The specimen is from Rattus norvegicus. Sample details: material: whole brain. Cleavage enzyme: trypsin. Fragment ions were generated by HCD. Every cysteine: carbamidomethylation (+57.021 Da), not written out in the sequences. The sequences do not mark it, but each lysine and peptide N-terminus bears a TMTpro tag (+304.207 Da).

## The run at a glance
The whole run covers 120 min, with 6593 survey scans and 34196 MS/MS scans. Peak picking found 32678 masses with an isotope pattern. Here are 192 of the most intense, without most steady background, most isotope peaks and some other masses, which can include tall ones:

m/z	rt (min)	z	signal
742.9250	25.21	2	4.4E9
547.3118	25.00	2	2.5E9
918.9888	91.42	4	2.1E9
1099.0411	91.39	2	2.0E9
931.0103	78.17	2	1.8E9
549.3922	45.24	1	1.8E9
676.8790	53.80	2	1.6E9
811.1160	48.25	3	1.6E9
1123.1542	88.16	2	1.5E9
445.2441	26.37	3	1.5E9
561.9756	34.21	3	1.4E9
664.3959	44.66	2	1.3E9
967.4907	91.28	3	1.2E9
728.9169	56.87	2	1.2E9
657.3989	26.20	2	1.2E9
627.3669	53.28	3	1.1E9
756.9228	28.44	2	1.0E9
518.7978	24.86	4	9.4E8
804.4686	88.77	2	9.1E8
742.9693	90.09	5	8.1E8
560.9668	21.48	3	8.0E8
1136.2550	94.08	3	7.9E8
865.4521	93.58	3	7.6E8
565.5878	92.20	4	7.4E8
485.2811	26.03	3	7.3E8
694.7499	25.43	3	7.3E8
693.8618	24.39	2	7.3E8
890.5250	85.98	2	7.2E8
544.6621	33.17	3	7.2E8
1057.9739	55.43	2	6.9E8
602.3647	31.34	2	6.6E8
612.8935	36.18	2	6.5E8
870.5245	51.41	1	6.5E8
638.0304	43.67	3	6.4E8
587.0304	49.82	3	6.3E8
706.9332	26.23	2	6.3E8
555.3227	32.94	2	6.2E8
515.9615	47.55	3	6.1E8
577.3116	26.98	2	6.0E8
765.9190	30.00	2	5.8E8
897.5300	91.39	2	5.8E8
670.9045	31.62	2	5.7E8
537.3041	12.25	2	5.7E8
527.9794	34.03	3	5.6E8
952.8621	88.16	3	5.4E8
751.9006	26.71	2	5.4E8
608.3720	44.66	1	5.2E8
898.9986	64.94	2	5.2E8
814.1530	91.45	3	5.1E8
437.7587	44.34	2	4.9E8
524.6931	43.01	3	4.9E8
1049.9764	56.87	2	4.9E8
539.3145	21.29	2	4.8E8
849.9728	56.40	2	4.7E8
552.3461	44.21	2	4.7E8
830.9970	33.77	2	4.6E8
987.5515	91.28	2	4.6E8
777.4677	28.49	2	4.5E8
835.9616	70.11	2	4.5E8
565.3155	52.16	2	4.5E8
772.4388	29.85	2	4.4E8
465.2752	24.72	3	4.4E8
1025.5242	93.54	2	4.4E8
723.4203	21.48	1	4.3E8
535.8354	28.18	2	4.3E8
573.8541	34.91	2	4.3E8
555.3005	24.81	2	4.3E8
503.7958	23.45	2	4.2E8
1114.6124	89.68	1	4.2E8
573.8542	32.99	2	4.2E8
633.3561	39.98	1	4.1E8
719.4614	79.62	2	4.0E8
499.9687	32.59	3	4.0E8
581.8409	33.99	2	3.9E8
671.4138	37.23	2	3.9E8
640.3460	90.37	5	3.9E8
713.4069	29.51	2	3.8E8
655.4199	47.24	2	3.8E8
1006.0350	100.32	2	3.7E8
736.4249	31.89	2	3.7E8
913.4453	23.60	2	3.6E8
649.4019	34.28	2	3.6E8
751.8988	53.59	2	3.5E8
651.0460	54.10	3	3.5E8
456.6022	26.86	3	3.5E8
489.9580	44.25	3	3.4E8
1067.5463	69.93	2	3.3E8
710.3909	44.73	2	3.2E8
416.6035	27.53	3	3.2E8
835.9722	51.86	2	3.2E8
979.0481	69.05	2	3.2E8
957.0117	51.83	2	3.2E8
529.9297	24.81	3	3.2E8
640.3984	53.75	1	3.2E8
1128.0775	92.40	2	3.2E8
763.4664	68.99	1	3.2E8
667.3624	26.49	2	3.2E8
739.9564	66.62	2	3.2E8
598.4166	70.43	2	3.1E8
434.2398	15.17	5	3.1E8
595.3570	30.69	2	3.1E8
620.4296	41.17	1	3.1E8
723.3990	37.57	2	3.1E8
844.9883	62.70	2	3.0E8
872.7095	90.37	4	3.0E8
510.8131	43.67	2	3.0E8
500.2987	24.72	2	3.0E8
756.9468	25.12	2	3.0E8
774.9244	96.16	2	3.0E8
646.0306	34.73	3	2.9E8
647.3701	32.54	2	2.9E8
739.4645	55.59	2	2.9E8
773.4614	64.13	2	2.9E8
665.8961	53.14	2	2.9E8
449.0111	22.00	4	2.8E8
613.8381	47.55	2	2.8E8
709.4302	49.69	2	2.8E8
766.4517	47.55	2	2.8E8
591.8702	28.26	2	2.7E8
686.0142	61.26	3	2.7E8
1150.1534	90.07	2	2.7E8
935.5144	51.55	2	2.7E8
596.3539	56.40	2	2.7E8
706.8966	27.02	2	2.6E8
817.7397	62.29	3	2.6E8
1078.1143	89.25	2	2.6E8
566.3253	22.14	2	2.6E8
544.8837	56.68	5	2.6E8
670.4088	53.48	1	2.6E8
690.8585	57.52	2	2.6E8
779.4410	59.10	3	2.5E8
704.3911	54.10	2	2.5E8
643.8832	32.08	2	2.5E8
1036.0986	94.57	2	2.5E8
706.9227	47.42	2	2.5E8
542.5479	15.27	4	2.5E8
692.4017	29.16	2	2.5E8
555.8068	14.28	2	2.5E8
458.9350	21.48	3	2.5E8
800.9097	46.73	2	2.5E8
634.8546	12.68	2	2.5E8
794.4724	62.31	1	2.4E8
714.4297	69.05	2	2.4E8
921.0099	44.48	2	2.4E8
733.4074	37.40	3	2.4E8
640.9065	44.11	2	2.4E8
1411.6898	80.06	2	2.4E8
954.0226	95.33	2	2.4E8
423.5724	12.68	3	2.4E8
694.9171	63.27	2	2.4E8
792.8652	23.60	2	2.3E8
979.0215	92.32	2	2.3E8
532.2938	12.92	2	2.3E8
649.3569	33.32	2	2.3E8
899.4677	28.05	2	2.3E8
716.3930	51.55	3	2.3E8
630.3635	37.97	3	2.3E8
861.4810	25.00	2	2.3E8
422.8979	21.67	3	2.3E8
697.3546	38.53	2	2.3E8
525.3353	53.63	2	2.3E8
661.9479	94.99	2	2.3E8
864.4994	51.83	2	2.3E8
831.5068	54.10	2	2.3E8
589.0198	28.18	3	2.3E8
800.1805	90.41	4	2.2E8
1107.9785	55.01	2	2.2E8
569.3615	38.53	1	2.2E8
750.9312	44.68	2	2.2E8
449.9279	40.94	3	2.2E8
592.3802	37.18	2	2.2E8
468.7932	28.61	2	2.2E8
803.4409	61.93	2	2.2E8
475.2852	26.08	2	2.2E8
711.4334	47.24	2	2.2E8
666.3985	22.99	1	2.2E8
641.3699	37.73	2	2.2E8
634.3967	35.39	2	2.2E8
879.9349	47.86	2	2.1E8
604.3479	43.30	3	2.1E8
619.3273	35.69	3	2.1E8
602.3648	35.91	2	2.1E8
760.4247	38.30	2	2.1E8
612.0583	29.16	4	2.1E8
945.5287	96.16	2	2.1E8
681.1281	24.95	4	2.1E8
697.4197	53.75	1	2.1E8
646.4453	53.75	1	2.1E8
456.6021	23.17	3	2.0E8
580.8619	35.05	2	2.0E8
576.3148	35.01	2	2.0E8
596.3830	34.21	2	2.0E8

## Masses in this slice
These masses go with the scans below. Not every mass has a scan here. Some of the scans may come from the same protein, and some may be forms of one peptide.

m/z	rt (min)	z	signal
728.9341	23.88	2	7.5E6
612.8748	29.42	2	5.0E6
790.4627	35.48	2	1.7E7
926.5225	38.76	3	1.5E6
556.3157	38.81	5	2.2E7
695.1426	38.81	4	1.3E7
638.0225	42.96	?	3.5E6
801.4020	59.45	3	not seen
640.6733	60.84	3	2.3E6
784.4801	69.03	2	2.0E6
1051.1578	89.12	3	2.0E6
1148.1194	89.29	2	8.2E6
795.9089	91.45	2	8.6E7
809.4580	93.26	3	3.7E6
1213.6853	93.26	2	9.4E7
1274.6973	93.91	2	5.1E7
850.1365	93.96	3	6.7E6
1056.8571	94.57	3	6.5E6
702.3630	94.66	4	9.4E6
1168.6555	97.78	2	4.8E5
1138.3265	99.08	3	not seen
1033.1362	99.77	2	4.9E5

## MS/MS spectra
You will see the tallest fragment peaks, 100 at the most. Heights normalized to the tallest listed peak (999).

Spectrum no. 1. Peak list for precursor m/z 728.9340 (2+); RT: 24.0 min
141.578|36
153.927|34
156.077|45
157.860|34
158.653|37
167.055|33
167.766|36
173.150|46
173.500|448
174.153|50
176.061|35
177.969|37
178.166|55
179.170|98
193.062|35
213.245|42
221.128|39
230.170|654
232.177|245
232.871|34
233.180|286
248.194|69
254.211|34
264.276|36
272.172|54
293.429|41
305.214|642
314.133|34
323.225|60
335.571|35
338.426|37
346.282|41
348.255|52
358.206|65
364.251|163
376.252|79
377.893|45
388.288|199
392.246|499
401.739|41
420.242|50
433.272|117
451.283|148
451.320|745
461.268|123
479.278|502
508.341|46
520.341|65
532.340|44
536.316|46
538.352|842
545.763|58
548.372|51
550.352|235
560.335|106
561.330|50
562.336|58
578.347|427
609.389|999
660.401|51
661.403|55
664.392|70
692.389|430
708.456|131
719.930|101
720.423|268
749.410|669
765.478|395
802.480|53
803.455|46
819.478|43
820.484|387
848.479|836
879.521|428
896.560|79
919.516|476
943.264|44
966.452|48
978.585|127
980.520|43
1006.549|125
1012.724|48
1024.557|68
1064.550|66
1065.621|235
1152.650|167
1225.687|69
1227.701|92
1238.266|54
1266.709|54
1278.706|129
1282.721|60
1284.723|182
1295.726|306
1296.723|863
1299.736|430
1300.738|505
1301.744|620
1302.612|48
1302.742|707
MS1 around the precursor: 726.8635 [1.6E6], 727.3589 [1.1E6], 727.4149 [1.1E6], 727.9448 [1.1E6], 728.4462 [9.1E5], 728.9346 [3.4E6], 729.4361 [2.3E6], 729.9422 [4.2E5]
ID: SSVNGVASK [99%]
Source protein: Methylcrotonoyl-CoA carboxylase subunit alpha, mitochondrial (Mccc1, Q5I0C3)
Labelled peaks: {"y3": 609.389, "y2": 538.352, "b6": 848.479, "y1": 451.320, "b5": 749.410, "intact tag": 305.214, "b2": 479.278, "b1": 392.246, "b7": 919.516, "b4": 692.389, "y6": 879.521, "b3": 578.347, "y5": 765.478, "a6": 820.484, "p-NH3++": 720.423, "a3": 550.352, "y8": 1065.621, "a1": 364.251, "a2": 451.283, "y4": 708.456, "y7": 978.585, "b8": 1006.549, "b2-H2O": 461.268, "b3-H2O": 560.335, "p-H2O++": 719.930, "a4": 664.392, "y2-H2O": 520.341}

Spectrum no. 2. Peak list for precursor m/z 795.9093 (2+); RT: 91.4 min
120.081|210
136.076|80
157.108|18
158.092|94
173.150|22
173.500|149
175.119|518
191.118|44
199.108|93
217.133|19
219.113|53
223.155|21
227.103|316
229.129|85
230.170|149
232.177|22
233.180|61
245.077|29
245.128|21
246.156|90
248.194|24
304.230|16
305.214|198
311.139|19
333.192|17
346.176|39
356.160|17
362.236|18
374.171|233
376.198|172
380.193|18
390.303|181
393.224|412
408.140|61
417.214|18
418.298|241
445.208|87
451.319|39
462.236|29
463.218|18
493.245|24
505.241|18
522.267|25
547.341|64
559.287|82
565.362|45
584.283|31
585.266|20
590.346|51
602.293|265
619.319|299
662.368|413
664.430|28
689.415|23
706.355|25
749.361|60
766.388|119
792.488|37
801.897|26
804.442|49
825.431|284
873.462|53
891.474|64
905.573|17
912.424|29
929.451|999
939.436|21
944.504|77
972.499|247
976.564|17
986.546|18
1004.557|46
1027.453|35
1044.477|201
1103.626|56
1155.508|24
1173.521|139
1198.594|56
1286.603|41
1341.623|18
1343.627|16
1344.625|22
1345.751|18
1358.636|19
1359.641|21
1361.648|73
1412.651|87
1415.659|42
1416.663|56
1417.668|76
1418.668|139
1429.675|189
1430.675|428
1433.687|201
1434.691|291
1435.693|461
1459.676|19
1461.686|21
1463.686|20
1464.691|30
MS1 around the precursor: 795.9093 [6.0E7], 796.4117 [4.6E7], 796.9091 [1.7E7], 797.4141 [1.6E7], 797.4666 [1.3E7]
ID: IEDYFPEFAR [99%]
Source protein: Guanine nucleotide-binding protein G(s) subunit alpha isoforms short (Gnas, P63095)
Labelled peaks: {"y7": 929.451, "y1": 175.119, "b3": 662.368, "y3": 393.224, "internal PE": 227.103, "y5": 619.319, "b4": 825.431, "y5-NH3": 602.293, "b5": 972.499, "b1": 418.298, "internal FPE": 374.171, "imm F": 120.081, "y8": 1044.477, "intact tag": 305.214, "a1": 390.303, "y3-NH3": 376.198, "y9": 1173.521, "y6": 766.388, "y1-NH3": 158.092, "internal PE-CO": 199.108, "y2": 246.156, "internal PEFA": 445.208, "y2-NH3": 229.129, "imm Y": 136.076, "a5": 944.504, "b2": 547.341, "internal EDY": 408.140, "y6-NH3": 749.361, "b7": 1198.594, "internal FA": 219.113, "internal FA-CO": 191.118, "y8-NH3": 1027.453, "internal ED": 245.077, "y7-NH3": 912.424, "y4": 522.267, "y9-H2O": 1155.508, "internal FP": 245.128, "internal YF": 311.139, "internal FP-CO": 217.133, "y1-H2O": 157.108, "y4-NH3": 505.241, "internal FPE-H2O": 356.160}
Further peaks fit a co-eluting peptide: GLDVDSLVIEHIQVNK, charge 3, m/z 796.46; its peaks: y1 451.319, y2 565.362, b3 590.346, y3 664.430, b4 689.415, y4 792.488, b5 804.442, b6 891.474, y5 905.573, b7 1004.557, b8 1103.626, b10 1345.751

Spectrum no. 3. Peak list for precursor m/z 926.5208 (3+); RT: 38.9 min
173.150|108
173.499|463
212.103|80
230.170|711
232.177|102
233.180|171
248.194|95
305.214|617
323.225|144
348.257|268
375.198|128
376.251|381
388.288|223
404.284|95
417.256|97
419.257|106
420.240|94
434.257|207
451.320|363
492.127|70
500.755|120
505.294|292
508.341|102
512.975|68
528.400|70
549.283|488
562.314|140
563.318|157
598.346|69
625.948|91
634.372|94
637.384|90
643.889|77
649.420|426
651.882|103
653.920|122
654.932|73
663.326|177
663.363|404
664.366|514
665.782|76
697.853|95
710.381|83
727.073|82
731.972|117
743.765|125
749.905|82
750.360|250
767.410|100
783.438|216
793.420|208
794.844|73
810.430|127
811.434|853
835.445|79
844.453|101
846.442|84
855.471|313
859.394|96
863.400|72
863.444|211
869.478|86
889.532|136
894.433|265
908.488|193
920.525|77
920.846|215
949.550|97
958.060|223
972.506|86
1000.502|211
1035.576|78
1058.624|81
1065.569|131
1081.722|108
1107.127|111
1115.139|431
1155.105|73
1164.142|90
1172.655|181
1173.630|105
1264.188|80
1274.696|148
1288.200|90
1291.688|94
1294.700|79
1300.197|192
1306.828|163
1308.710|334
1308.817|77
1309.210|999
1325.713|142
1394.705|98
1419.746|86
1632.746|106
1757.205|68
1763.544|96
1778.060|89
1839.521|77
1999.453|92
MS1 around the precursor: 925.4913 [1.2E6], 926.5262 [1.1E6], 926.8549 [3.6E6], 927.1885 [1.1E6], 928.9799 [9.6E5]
ID: EDNSIHWERPQKPTK [99%]
Source protein: Alpha-1-inhibitor 3 (A1i3, P14046) (or a close relative)
Labelled peaks: {"intact tag": 305.214, "b2": 549.283, "y13++": 1115.139, "y3": 649.420, "y1": 451.320, "b4": 750.360, "y10++": 958.060, "p-NH3+++": 920.846, "b5": 863.444, "b6": 1000.502, "b1": 434.257, "y14++": 1172.655, "b3": 663.326, "y6": 1306.828, "y9++": 889.532, "y13+++": 743.765, "y6++": 653.920, "b6++": 500.755, "y7++": 731.972, "y4": 1081.722, "y10-NH3++": 949.550, "y9": 1778.060, "a6": 972.506, "a5": 835.445, "p-H2O+++": 920.525}

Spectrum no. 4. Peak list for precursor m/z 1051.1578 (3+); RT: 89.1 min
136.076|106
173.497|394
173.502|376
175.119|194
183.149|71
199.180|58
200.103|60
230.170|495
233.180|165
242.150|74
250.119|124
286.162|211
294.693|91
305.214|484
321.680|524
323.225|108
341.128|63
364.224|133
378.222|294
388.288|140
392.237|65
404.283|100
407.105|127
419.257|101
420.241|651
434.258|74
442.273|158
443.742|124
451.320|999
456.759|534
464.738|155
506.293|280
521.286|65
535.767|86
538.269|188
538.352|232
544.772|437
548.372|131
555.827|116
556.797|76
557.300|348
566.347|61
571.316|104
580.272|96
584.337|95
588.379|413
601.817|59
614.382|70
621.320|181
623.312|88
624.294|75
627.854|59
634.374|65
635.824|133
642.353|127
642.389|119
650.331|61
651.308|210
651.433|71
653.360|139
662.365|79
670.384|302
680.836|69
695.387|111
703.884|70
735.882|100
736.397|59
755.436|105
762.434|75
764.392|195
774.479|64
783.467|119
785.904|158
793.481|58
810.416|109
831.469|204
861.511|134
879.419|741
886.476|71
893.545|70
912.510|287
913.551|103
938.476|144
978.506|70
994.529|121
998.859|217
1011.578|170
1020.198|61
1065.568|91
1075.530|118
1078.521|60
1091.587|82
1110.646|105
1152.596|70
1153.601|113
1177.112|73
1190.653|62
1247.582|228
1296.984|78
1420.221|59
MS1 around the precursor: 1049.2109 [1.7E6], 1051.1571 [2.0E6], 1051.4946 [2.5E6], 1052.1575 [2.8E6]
ID: DCAIDPTCVLCMDCFQSSVHK [90%]
Source protein: E3 ubiquitin-protein ligase (Ubr1, D5MTG9)
Labelled peaks: {"y1": 451.320, "b5": 879.419, "b1": 420.241, "intact tag": 305.214, "y2": 588.379, "b3": 651.308, "b4": 764.392, "y5": 861.511, "internal CMD": 407.105, "b2": 580.272, "y2++": 294.693, "a3": 623.312, "y4": 774.479, "a4": 736.397}

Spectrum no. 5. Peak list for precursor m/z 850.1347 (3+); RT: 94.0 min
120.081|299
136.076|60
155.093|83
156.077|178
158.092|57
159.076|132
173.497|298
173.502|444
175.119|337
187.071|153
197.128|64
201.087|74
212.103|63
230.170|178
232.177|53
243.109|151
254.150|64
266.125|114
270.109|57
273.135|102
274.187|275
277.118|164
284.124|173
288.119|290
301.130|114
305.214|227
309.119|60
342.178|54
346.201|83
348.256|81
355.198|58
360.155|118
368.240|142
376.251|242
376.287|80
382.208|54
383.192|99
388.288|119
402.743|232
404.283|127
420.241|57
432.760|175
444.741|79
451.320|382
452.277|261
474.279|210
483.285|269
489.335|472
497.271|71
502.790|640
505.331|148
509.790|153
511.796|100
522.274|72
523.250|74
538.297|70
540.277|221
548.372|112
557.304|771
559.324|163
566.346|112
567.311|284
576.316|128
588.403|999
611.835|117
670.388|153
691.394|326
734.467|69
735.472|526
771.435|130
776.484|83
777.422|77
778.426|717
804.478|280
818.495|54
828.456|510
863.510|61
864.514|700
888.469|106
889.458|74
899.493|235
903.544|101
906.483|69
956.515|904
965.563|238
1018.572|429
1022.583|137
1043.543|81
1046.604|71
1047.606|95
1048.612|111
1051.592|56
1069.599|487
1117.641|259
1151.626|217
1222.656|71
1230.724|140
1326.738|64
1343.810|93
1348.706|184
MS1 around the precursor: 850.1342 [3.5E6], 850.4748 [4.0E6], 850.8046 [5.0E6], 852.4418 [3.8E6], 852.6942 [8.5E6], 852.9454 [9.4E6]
ID: AIVFETGEAGSILGAGTLPGEVR [99%]
Source protein: a variant or close relative of Microtubule-associated protein 1A (Map1a, P34926)
Labelled peaks: {"b3": 588.403, "y10": 956.515, "y5": 557.304, "b5": 864.514, "b4": 735.472, "y8": 828.456, "y11": 1069.599, "b2": 489.335, "y1": 175.119, "imm F": 120.081, "internal ETG": 288.119, "y2": 274.187, "b1": 376.251, "b6": 965.563, "y9": 899.493, "intact tag": 305.214, "y5-NH3": 540.277, "b8": 1151.626, "b11-H2O": 1348.706, "internal PGE": 284.124, "internal FE": 277.118, "y6": 670.388, "internal GE": 187.071, "b7": 1022.583, "internal TG": 159.076, "y7": 771.435, "internal PGEV": 383.192, "a1": 348.256, "internal EA": 201.087, "b9": 1222.656, "y14": 1326.738, "y1-NH3": 158.092, "internal ETG-H2O": 270.109, "y11-H2O": 1051.592}
Further peaks fit a co-eluting peptide: VTEGLVDVILYHQPDDK, charge 3, m/z 850.47; its peaks: y1 451.320, b2 505.331, y2 566.346, b4 691.394, y4 778.426, b5 804.478, b6 903.544, y5 906.483, b7 1018.572, y6 1043.543, b8 1117.641, b9 1230.724, b10 1343.810

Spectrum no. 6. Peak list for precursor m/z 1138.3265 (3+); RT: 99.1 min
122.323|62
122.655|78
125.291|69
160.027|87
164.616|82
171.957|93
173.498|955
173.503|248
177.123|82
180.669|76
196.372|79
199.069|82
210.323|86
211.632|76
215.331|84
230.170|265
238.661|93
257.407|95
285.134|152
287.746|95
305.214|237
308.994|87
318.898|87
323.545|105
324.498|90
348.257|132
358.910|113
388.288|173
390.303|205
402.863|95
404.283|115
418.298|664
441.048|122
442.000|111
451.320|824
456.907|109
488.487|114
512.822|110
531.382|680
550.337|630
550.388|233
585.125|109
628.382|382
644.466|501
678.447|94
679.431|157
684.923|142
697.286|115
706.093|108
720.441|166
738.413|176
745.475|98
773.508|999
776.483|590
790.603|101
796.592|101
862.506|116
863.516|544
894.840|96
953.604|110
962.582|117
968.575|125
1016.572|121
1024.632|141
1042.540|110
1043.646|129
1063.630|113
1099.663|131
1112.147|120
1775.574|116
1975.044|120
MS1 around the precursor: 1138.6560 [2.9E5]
ID: LLIEPTAGVGLAAVLSQHFQTVSPEVK [99%]
Source protein: Serine racemase (Srr, Q76EQ0)
Labelled peaks: {"b4": 773.508, "y1": 451.320, "b2": 531.382, "b1": 418.298, "y4": 776.483, "y5": 863.516, "b3": 644.466, "intact tag": 305.214, "y2": 550.388, "a1": 390.303, "y10++": 738.413, "y3": 679.431, "internal HF": 285.134, "b7-H2O": 1024.632, "b8": 1099.663, "y6": 962.582, "y7": 1063.630, "b6-H2O": 953.604}

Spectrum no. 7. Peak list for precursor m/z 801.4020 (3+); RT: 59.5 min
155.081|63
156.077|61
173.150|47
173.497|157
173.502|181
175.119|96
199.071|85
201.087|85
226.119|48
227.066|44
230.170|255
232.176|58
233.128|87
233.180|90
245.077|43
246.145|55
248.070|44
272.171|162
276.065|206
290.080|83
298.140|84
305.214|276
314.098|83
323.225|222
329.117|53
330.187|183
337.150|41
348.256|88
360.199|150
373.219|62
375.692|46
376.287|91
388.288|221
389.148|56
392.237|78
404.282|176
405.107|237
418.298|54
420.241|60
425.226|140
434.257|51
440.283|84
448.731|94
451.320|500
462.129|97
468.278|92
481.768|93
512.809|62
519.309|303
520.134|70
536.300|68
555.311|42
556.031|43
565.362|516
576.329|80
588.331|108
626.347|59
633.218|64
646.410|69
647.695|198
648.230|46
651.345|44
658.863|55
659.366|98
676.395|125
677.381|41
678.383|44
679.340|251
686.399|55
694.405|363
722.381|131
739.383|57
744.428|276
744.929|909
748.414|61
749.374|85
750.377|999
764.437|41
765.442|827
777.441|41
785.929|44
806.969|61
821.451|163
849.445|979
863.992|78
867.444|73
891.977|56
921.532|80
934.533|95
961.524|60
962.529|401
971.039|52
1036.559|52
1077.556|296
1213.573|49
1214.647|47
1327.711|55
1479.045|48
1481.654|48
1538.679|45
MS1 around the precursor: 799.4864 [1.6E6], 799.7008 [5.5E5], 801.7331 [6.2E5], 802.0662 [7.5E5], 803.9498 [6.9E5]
ID: VDCAVLDCEDGVAENK [99%]
Source protein: Citramalyl-CoA lyase, mitochondrial (Clybl, Q5I0K3)
Labelled peaks: {"b4": 750.377, "b5": 849.445, "y4": 765.442, "y2": 565.362, "y1": 451.320, "b6": 962.529, "y3": 694.405, "b2": 519.309, "b7": 1077.556, "intact tag": 305.214, "b3": 679.340, "internal DCE": 405.107, "internal DC": 276.065, "b1": 404.282, "a5": 821.451, "a4": 722.381, "y3-H2O": 676.395, "internal CEDG": 462.129, "a6": 934.533, "a1": 376.287, "internal AE": 201.087, "internal CE": 290.080, "y6": 921.532, "internal DCED": 520.134, "y4-NH3": 748.414, "internal LDC": 389.148, "y7": 1036.559, "b10": 1481.654, "b11": 1538.679, "internal DC-CO": 248.070, "a3": 651.345, "internal ED-H2O": 227.066, "internal ED": 245.077, "y3-NH3": 677.381}

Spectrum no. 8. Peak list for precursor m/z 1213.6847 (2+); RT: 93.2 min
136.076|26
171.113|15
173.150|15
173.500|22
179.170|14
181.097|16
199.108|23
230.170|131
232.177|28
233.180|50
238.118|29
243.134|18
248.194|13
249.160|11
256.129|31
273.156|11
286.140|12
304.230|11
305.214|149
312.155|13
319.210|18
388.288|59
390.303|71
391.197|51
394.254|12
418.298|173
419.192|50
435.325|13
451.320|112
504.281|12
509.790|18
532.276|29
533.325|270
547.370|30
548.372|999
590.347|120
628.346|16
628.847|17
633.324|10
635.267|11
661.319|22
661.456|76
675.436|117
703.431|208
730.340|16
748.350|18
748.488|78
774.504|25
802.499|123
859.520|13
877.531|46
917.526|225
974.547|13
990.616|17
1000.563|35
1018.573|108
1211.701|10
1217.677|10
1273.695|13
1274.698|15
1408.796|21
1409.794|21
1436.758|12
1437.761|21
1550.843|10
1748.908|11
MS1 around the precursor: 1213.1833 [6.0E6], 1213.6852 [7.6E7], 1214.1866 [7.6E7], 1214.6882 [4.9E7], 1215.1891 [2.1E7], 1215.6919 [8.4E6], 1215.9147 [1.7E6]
ID: LDGLVDTPTGYIESLPK [99%]
Source protein: Nucleosome assembly protein 1-like 1 (Nap1l1, Q9Z2G8)
Labelled peaks: {"y2": 548.372, "b2": 533.325, "b6": 917.526, "b4": 703.431, "b1": 418.298, "intact tag": 305.214, "b5": 802.499, "b3": 590.347, "a4": 675.436, "y1": 451.320, "b7": 1018.573, "y4": 748.488, "y3": 661.456, "a1": 390.303, "internal PTGY": 419.192, "y5": 877.531, "b7-H2O": 1000.563, "internal PTG": 256.129, "internal PTGYI": 532.276, "internal PTG-H2O": 238.118, "imm Y": 136.076, "a5": 774.504, "internal TP": 199.108, "internal PTGYIE": 661.319, "y10 isotope": 1409.794, "b11 isotope": 1437.761, "y10": 1408.796, "internal IE": 243.134, "y6": 990.616, "internal TP-H2O": 181.097, "b10 isotope": 1274.698, "internal GL": 171.113, "b10": 1273.695, "y5-H2O": 859.520, "b11": 1436.758, "internal DGL": 286.140}

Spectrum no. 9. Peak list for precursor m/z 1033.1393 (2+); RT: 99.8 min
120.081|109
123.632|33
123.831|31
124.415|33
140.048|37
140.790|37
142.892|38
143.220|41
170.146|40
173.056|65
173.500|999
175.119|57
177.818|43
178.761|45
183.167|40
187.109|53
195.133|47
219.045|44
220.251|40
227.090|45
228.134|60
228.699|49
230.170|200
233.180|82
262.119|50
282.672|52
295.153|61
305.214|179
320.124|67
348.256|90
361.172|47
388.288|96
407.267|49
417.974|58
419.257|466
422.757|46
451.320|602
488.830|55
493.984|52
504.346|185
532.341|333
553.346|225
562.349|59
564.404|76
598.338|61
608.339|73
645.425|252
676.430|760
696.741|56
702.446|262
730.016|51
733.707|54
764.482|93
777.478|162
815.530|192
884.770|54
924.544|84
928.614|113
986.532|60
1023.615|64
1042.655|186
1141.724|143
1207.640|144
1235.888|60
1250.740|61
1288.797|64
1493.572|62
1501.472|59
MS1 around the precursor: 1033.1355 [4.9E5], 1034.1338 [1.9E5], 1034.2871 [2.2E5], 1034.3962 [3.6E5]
ID: NIIGLLNVFTPQK [99%]
Source protein: Mitogen-activated protein kinase 8 (Mapk8, P49185)
Labelled peaks: {"y3": 676.430, "y1": 451.320, "b1": 419.257, "b2": 532.341, "b4": 702.446, "b3": 645.425, "b5": 815.530, "b7": 1042.655, "a2": 504.346, "intact tag": 305.214, "y4": 777.478, "b8": 1141.724, "b6": 928.614, "imm F": 120.081, "y5": 924.544, "y6": 1023.615, "b9": 1288.797, "y8": 1250.740, "internal LN": 228.134, "y2-NH3": 562.349}

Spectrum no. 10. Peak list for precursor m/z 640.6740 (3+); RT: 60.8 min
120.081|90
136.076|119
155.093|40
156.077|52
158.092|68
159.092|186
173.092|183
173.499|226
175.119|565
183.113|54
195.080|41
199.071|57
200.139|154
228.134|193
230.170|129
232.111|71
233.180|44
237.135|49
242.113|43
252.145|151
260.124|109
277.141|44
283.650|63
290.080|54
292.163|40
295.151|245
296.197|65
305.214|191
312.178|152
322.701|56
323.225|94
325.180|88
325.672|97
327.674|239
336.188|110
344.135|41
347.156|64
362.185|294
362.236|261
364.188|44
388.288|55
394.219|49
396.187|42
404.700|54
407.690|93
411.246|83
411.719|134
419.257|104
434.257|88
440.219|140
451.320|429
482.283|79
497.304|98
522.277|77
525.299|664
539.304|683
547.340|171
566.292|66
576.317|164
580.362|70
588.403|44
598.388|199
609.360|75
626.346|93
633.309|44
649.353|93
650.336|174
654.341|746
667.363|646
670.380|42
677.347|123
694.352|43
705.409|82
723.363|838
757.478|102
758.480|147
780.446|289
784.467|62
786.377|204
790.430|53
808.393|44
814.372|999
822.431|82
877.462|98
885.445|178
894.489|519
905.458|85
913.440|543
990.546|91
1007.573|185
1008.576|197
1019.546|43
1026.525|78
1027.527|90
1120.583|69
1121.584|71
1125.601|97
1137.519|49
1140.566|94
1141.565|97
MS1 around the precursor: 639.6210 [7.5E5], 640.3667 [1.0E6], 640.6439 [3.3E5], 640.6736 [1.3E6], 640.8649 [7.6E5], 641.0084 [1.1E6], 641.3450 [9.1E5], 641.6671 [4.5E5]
ID: GYECVLNIQGAVHR [99%]
Source protein: Plexin-A2 (Plxna2, D3ZWP6)
Labelled peaks: {"b4": 814.372, "b3": 654.341, "y5": 539.304, "b2": 525.299, "y6": 667.363, "y1": 175.119, "b5": 913.440, "y8": 894.489, "y7": 780.446, "b1": 362.236, "y2-NH3": 295.151, "a4": 786.377, "y9 isotope": 1008.576, "internal LN": 228.134, "intact tag": 305.214, "y9": 1007.573, "a5": 885.445, "y6-NH3": 650.336, "internal LN-CO": 200.139, "y2": 312.178, "imm Y": 136.076, "a2": 497.304, "y8-NH3": 877.462, "b7 isotope": 1141.565, "y6-NH3++": 325.672, "b7": 1140.566, "a3": 626.346, "y9-NH3": 990.546, "b6 isotope": 1027.527, "y3": 411.246, "y4": 482.283, "b6": 1026.525, "y5-NH3": 522.277, "y1-NH3": 158.092, "internal EC": 290.080, "internal VH": 237.135, "y3-NH3": 394.219}

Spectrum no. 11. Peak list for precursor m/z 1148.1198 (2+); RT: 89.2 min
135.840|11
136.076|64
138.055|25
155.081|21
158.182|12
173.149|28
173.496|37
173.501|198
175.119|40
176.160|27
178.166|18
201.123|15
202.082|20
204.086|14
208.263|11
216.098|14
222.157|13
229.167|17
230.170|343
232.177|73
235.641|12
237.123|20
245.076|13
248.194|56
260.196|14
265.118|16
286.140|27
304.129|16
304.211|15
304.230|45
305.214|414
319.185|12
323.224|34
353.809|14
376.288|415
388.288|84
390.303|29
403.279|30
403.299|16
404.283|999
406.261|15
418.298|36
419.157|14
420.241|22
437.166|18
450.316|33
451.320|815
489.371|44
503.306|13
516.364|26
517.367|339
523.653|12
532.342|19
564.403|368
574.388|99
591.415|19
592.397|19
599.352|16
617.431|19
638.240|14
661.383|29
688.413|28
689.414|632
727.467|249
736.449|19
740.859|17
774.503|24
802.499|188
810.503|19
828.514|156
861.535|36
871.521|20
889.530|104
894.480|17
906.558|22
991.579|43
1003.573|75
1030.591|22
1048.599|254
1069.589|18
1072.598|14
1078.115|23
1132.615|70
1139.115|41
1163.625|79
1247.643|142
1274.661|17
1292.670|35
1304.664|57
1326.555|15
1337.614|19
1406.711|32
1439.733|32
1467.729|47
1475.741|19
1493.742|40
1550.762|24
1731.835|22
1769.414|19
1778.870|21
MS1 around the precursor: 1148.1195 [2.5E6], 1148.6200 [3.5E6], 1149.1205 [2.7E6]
ID: VLGDLSNEDGYTYLK [99%]
Source protein: Methylcrotonoyl-CoA carboxylase subunit alpha, mitochondrial (Mccc1, Q5I0C3)
Labelled peaks: {"b1": 404.283, "y1": 451.320, "b4": 689.414, "a1": 376.288, "intact tag": 305.214, "y2": 564.403, "b2": 517.367, "y6": 1048.599, "y3": 727.467, "b5": 802.499, "y4": 828.514, "b9": 1247.643, "b6": 889.530, "b3": 574.388, "y7": 1163.625, "b7": 1003.573, "b8": 1132.615, "imm Y": 136.076, "b10": 1304.664, "b11": 1467.729, "a2": 489.371, "y5": 991.579, "p-H2O++": 1139.115, "y10": 1493.742, "a6": 861.535, "y8": 1292.670, "a11": 1439.733, "y9": 1406.711, "internal LGD": 286.140, "b12-H2O": 1550.762, "a5": 774.503, "y6-H2O": 1030.591, "b13": 1731.835, "y13": 1778.870, "internal YT-CO": 237.123, "internal SN": 202.082, "b6-H2O": 871.521, "y4-H2O": 810.503, "y10-H2O": 1475.741, "internal DGYT": 437.166, "y8-H2O": 1274.661, "internal YT": 265.118, "internal LS": 201.123, "internal ED": 245.076}

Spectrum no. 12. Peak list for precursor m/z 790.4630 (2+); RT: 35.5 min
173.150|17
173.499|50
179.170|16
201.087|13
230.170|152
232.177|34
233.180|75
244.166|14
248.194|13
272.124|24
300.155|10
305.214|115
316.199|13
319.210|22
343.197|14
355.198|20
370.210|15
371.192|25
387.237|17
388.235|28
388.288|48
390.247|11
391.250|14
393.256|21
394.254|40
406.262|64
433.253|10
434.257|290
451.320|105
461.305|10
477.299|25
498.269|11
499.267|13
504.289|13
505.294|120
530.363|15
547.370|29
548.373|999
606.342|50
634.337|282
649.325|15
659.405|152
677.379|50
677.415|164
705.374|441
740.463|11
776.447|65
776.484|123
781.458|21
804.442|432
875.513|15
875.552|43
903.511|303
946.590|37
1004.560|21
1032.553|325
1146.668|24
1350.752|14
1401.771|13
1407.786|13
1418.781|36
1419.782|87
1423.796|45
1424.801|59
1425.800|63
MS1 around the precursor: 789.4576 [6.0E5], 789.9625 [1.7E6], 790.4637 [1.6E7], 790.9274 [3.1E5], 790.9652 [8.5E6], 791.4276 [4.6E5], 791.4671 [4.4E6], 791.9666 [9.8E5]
ID: EAEAVVEPK [99%]
Source protein: Peptidylglycine alpha-amidating monooxygenase (Pam, P14925)
Labelled peaks: {"y2": 548.373, "b4": 705.374, "b5": 804.442, "b7": 1032.553, "b6": 903.511, "b1": 434.257, "b3": 634.337, "y3": 677.415, "y3-H2O": 659.405, "y4": 776.484, "b2": 505.294, "intact tag": 305.214, "y1": 451.320, "a5": 776.447, "a1": 406.262, "a4": 677.379, "a3": 606.342, "y5": 875.552, "y6": 946.590, "a2": 477.299, "internal AEAV": 371.192, "y8": 1146.668, "internal AEA": 272.124, "p-H2O++": 781.458, "a7": 1004.560, "a6": 875.513, "y2-H2O": 530.363, "internal AE": 201.087, "internal EAV": 300.155}

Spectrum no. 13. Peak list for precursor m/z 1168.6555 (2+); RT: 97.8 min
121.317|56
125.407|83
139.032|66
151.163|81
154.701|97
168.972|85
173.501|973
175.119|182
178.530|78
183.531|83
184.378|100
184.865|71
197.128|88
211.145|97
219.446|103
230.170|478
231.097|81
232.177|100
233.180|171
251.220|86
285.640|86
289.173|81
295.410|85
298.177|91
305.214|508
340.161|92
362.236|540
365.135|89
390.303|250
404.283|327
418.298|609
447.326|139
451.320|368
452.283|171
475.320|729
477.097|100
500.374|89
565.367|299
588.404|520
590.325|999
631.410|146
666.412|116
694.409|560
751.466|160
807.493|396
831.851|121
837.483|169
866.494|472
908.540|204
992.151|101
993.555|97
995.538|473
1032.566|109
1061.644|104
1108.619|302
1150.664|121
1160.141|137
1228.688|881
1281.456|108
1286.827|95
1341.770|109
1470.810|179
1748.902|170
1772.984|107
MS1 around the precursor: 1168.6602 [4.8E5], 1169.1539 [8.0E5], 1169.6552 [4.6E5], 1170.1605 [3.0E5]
ID: GLLYDEIPVTLIDSVQTR [99%]
Source protein: FERM and PDZ domain-containing protein 4 (Frmpd3, A0A8I5ZZJ0)
Labelled peaks: {"y5": 590.325, "y11": 1228.688, "b2": 475.320, "b1": 362.236, "b3": 588.404, "intact tag": 305.214, "b6": 995.538, "b5": 866.494, "b7": 1108.619, "y1": 175.119, "y13": 1470.810, "y15": 1748.902, "b4": 751.466, "a2": 447.326, "p-NH3++": 1160.141, "y9": 1032.566, "y12": 1341.770, "internal IP": 211.145, "internal PVT": 298.177, "internal PV": 197.128}

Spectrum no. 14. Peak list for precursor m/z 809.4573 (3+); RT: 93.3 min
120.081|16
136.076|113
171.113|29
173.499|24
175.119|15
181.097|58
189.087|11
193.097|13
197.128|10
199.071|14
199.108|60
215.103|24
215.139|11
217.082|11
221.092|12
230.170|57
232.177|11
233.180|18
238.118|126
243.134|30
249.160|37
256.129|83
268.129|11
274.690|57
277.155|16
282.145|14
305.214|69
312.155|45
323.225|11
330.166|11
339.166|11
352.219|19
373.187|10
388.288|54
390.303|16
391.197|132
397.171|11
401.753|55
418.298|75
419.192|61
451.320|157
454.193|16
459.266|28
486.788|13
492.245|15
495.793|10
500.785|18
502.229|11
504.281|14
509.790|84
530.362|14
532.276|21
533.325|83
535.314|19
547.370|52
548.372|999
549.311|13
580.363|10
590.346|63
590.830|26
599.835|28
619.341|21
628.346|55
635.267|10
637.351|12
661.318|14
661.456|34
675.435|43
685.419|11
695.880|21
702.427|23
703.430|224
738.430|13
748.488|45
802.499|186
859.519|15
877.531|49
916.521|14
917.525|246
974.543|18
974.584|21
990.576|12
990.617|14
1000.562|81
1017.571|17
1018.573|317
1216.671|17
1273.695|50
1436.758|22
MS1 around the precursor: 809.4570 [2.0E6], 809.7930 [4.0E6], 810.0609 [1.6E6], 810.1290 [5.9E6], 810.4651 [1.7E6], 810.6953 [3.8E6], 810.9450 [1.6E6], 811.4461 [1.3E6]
The same neutral mass as scan 8, in a different charge state and at about the same time. The peaks in common include scan 8's b10, b11, y1, y2, y3, y4, y5 and y6.
ID: LDGLVDTPTGYIESLPK [99%]
Source protein: Nucleosome assembly protein 1-like 1 (Nap1l1, Q9Z2G8)
Labelled peaks: {"y2": 548.372, "b7": 1018.573, "b6": 917.525, "b4": 703.430, "b5": 802.499, "y1": 451.320, "internal PTG-H2O": 238.118, "imm Y": 136.076, "internal PTG": 256.129, "b2": 533.325, "b7-H2O": 1000.562, "b1": 418.298, "intact tag": 305.214, "b3": 590.346, "internal PTGY": 419.192, "internal TP": 199.108, "internal TP-H2O": 181.097, "y2++": 274.690, "b10": 1273.695, "y5": 877.531, "internal IES-H2O": 312.155, "y4": 748.488, "a4": 675.435, "internal YI-CO": 249.160, "y3": 661.456, "internal IE": 243.134, "internal GL": 171.113, "internal VD": 215.103, "b11": 1436.758, "internal PTGYI": 532.276, "b9": 1216.671, "internal YI": 277.155, "a1": 390.303, "y5-H2O": 859.519, "y6": 990.617, "y2-H2O": 530.362, "internal PTGYIE": 661.318, "internal DT-H2O": 199.071, "internal GY-CO": 193.097, "internal GY": 221.092, "a7": 990.576, "b4-H2O": 685.419, "internal DT-CO": 189.087, "internal IES": 330.166, "internal DT": 217.082, "internal IE-CO": 215.139}

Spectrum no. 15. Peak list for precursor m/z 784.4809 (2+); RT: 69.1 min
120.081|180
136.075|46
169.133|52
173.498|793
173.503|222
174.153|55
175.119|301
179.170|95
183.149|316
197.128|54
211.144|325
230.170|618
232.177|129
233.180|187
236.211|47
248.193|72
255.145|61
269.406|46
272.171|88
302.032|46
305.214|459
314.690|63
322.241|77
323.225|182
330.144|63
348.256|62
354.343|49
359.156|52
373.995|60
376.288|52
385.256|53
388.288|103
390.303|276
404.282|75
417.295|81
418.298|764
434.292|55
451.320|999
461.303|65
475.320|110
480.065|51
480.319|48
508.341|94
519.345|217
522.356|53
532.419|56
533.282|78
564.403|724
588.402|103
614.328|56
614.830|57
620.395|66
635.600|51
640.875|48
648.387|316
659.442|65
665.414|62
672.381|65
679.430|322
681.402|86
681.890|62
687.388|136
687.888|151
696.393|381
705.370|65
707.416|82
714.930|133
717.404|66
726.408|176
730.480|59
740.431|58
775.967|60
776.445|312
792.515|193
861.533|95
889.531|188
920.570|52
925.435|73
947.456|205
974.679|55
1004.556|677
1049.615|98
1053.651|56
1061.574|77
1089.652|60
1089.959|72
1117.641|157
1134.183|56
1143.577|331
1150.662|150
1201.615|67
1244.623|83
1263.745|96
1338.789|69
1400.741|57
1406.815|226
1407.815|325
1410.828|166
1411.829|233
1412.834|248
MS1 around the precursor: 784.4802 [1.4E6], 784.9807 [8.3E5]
ID: LTEQLDLK [99%]
Source protein: Thyroid hormone receptor interactor 11 (Trip11, A0A8I5ZKA2)
Labelled peaks: {"y1": 451.320, "b1": 418.298, "y2": 564.403, "b6": 1004.556, "intact tag": 305.214, "y3": 679.430, "b3": 648.387, "b4": 776.445, "a1": 390.303, "b2": 519.345, "y4": 792.515, "b5": 889.531, "b7": 1117.641, "y7": 1150.662, "y6": 1049.615, "a5": 861.533, "a3": 620.395, "p-NH3++": 775.967, "a7": 1089.652, "y1-NH3": 434.292, "y5": 920.570, "internal TEQ": 359.156}

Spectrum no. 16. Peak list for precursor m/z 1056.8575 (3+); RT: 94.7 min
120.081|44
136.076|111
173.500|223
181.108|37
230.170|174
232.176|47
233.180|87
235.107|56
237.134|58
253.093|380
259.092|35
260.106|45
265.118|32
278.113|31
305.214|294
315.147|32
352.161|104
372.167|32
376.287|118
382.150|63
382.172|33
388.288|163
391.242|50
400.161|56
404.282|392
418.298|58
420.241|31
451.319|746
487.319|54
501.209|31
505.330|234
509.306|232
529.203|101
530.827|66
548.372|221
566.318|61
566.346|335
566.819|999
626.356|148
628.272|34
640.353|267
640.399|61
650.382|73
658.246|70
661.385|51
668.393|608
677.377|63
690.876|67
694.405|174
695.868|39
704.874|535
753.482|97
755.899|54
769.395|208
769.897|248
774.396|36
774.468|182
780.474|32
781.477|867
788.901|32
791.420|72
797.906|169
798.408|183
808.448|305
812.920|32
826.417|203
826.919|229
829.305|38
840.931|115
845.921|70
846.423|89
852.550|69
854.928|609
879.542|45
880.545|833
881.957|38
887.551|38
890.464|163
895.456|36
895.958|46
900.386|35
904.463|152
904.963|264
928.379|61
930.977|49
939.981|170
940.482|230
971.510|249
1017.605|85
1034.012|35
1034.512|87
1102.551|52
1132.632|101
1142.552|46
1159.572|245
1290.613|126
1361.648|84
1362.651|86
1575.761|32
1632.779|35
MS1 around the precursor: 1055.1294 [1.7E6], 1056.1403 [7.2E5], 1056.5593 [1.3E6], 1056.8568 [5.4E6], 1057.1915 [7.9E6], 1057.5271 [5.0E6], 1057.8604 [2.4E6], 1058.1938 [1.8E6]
ID: VTYLVHDFEEGGGVAMGMYNQDK [99%]
Source protein: Isocitrate dehydrogenase [NADP] cytoplasmic (Idh1, P41562)
Labelled peaks: {"b7++": 566.819, "b4": 781.477, "b5": 880.545, "y1": 451.319, "b13++": 854.928, "b3": 668.393, "b9++": 704.874, "b1": 404.282, "internal HD": 253.093, "y2": 566.346, "y4": 808.448, "intact tag": 305.214, "b8++": 640.353, "b14++ isotope": 904.963, "y5": 971.510, "b10++ isotope": 769.897, "y7": 1159.572, "b2": 505.330, "b6++": 509.306, "b15++ isotope": 940.482, "b12++ isotope": 826.919, "b10++": 769.395, "b12++": 826.417, "b11++ isotope": 798.408, "y3": 694.405, "b15++": 939.981, "b11++": 797.906, "b14++": 904.463, "y8": 1290.613, "a1": 376.287, "imm Y": 136.076, "internal VHD": 352.161, "internal HDFE": 529.203, "b7": 1132.632, "a4": 753.482, "b13-H2O++ isotope": 846.423, "y9 isotope": 1362.651, "b6": 1017.605, "y9": 1361.648, "b3-H2O": 650.382, "y4-NH3": 791.420, "b13-H2O++": 845.921, "a5": 852.550, "y3-NH3": 677.377, "a3": 640.399, "internal VH": 237.134, "internal HDF": 400.161, "b2-H2O": 487.319, "y6": 1102.551, "b15-H2O++": 930.977, "b14-H2O++ isotope": 895.958, "y7-NH3": 1142.552, "internal AMG": 260.106, "imm F": 120.081, "b9-H2O++": 695.868, "b14-H2O++": 895.456, "internal EE": 259.092, "b17++": 1034.012, "internal TY": 265.118, "b11-H2O++": 788.901, "internal YN": 278.113}

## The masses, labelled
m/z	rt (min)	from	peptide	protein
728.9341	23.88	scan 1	SSVNGVASK	Mccc1
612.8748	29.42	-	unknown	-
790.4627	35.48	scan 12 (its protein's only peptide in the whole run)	EAEAVVEPK	Pam (rests on one peptide)
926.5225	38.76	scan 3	EDNSIHWERPQKPTK	A1i3 (or a close relative)
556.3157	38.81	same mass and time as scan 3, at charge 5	EDNSIHWERPQKPTK	A1i3 (or a close relative)
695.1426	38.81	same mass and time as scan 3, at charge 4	EDNSIHWERPQKPTK	A1i3 (or a close relative)
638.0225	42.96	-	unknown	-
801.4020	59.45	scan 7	VDCAVLDCEDGVAENK	Clybl
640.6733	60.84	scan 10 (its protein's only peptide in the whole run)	GYECVLNIQGAVHR	Plxna2 (rests on one peptide)
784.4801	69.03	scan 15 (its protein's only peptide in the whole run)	LTEQLDLK	Trip11 (rests on one peptide)
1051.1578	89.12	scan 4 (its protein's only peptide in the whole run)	DCAIDPTCVLCMDCFQSSVHK	Ubr1 (rests on one peptide)
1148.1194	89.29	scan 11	VLGDLSNEDGYTYLK	Mccc1
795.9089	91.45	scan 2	IEDYFPEFAR	Gnas
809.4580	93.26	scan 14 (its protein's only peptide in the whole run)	LDGLVDTPTGYIESLPK	Nap1l1 (rests on one peptide)
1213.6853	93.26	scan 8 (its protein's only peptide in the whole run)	LDGLVDTPTGYIESLPK	Nap1l1 (rests on one peptide)
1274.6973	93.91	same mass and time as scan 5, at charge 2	AIVFETGEAGSILGAGTLPGEVR	a variant or close relative of Map1a
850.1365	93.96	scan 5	AIVFETGEAGSILGAGTLPGEVR	a variant or close relative of Map1a
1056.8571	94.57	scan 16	VTYLVHDFEEGGGVAMGMYNQDK	Idh1
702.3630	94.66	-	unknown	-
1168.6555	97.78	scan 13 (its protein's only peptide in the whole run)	GLLYDEIPVTLIDSVQTR	Frmpd3 (rests on one peptide)
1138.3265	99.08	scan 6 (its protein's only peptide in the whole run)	LLIEPTAGVGLAAVLSQHFQTVSPEVK	Srr (rests on one peptide)
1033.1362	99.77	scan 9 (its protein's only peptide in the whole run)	NIIGLLNVFTPQK	Mapk8 (rests on one peptide)

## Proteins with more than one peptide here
- Scans 1 and 11: 2 peptides of Methylcrotonoyl-CoA carboxylase subunit alpha, mitochondrial (Mccc1, Q5I0C3). These scans cover residues 581-604 of its 715 residues.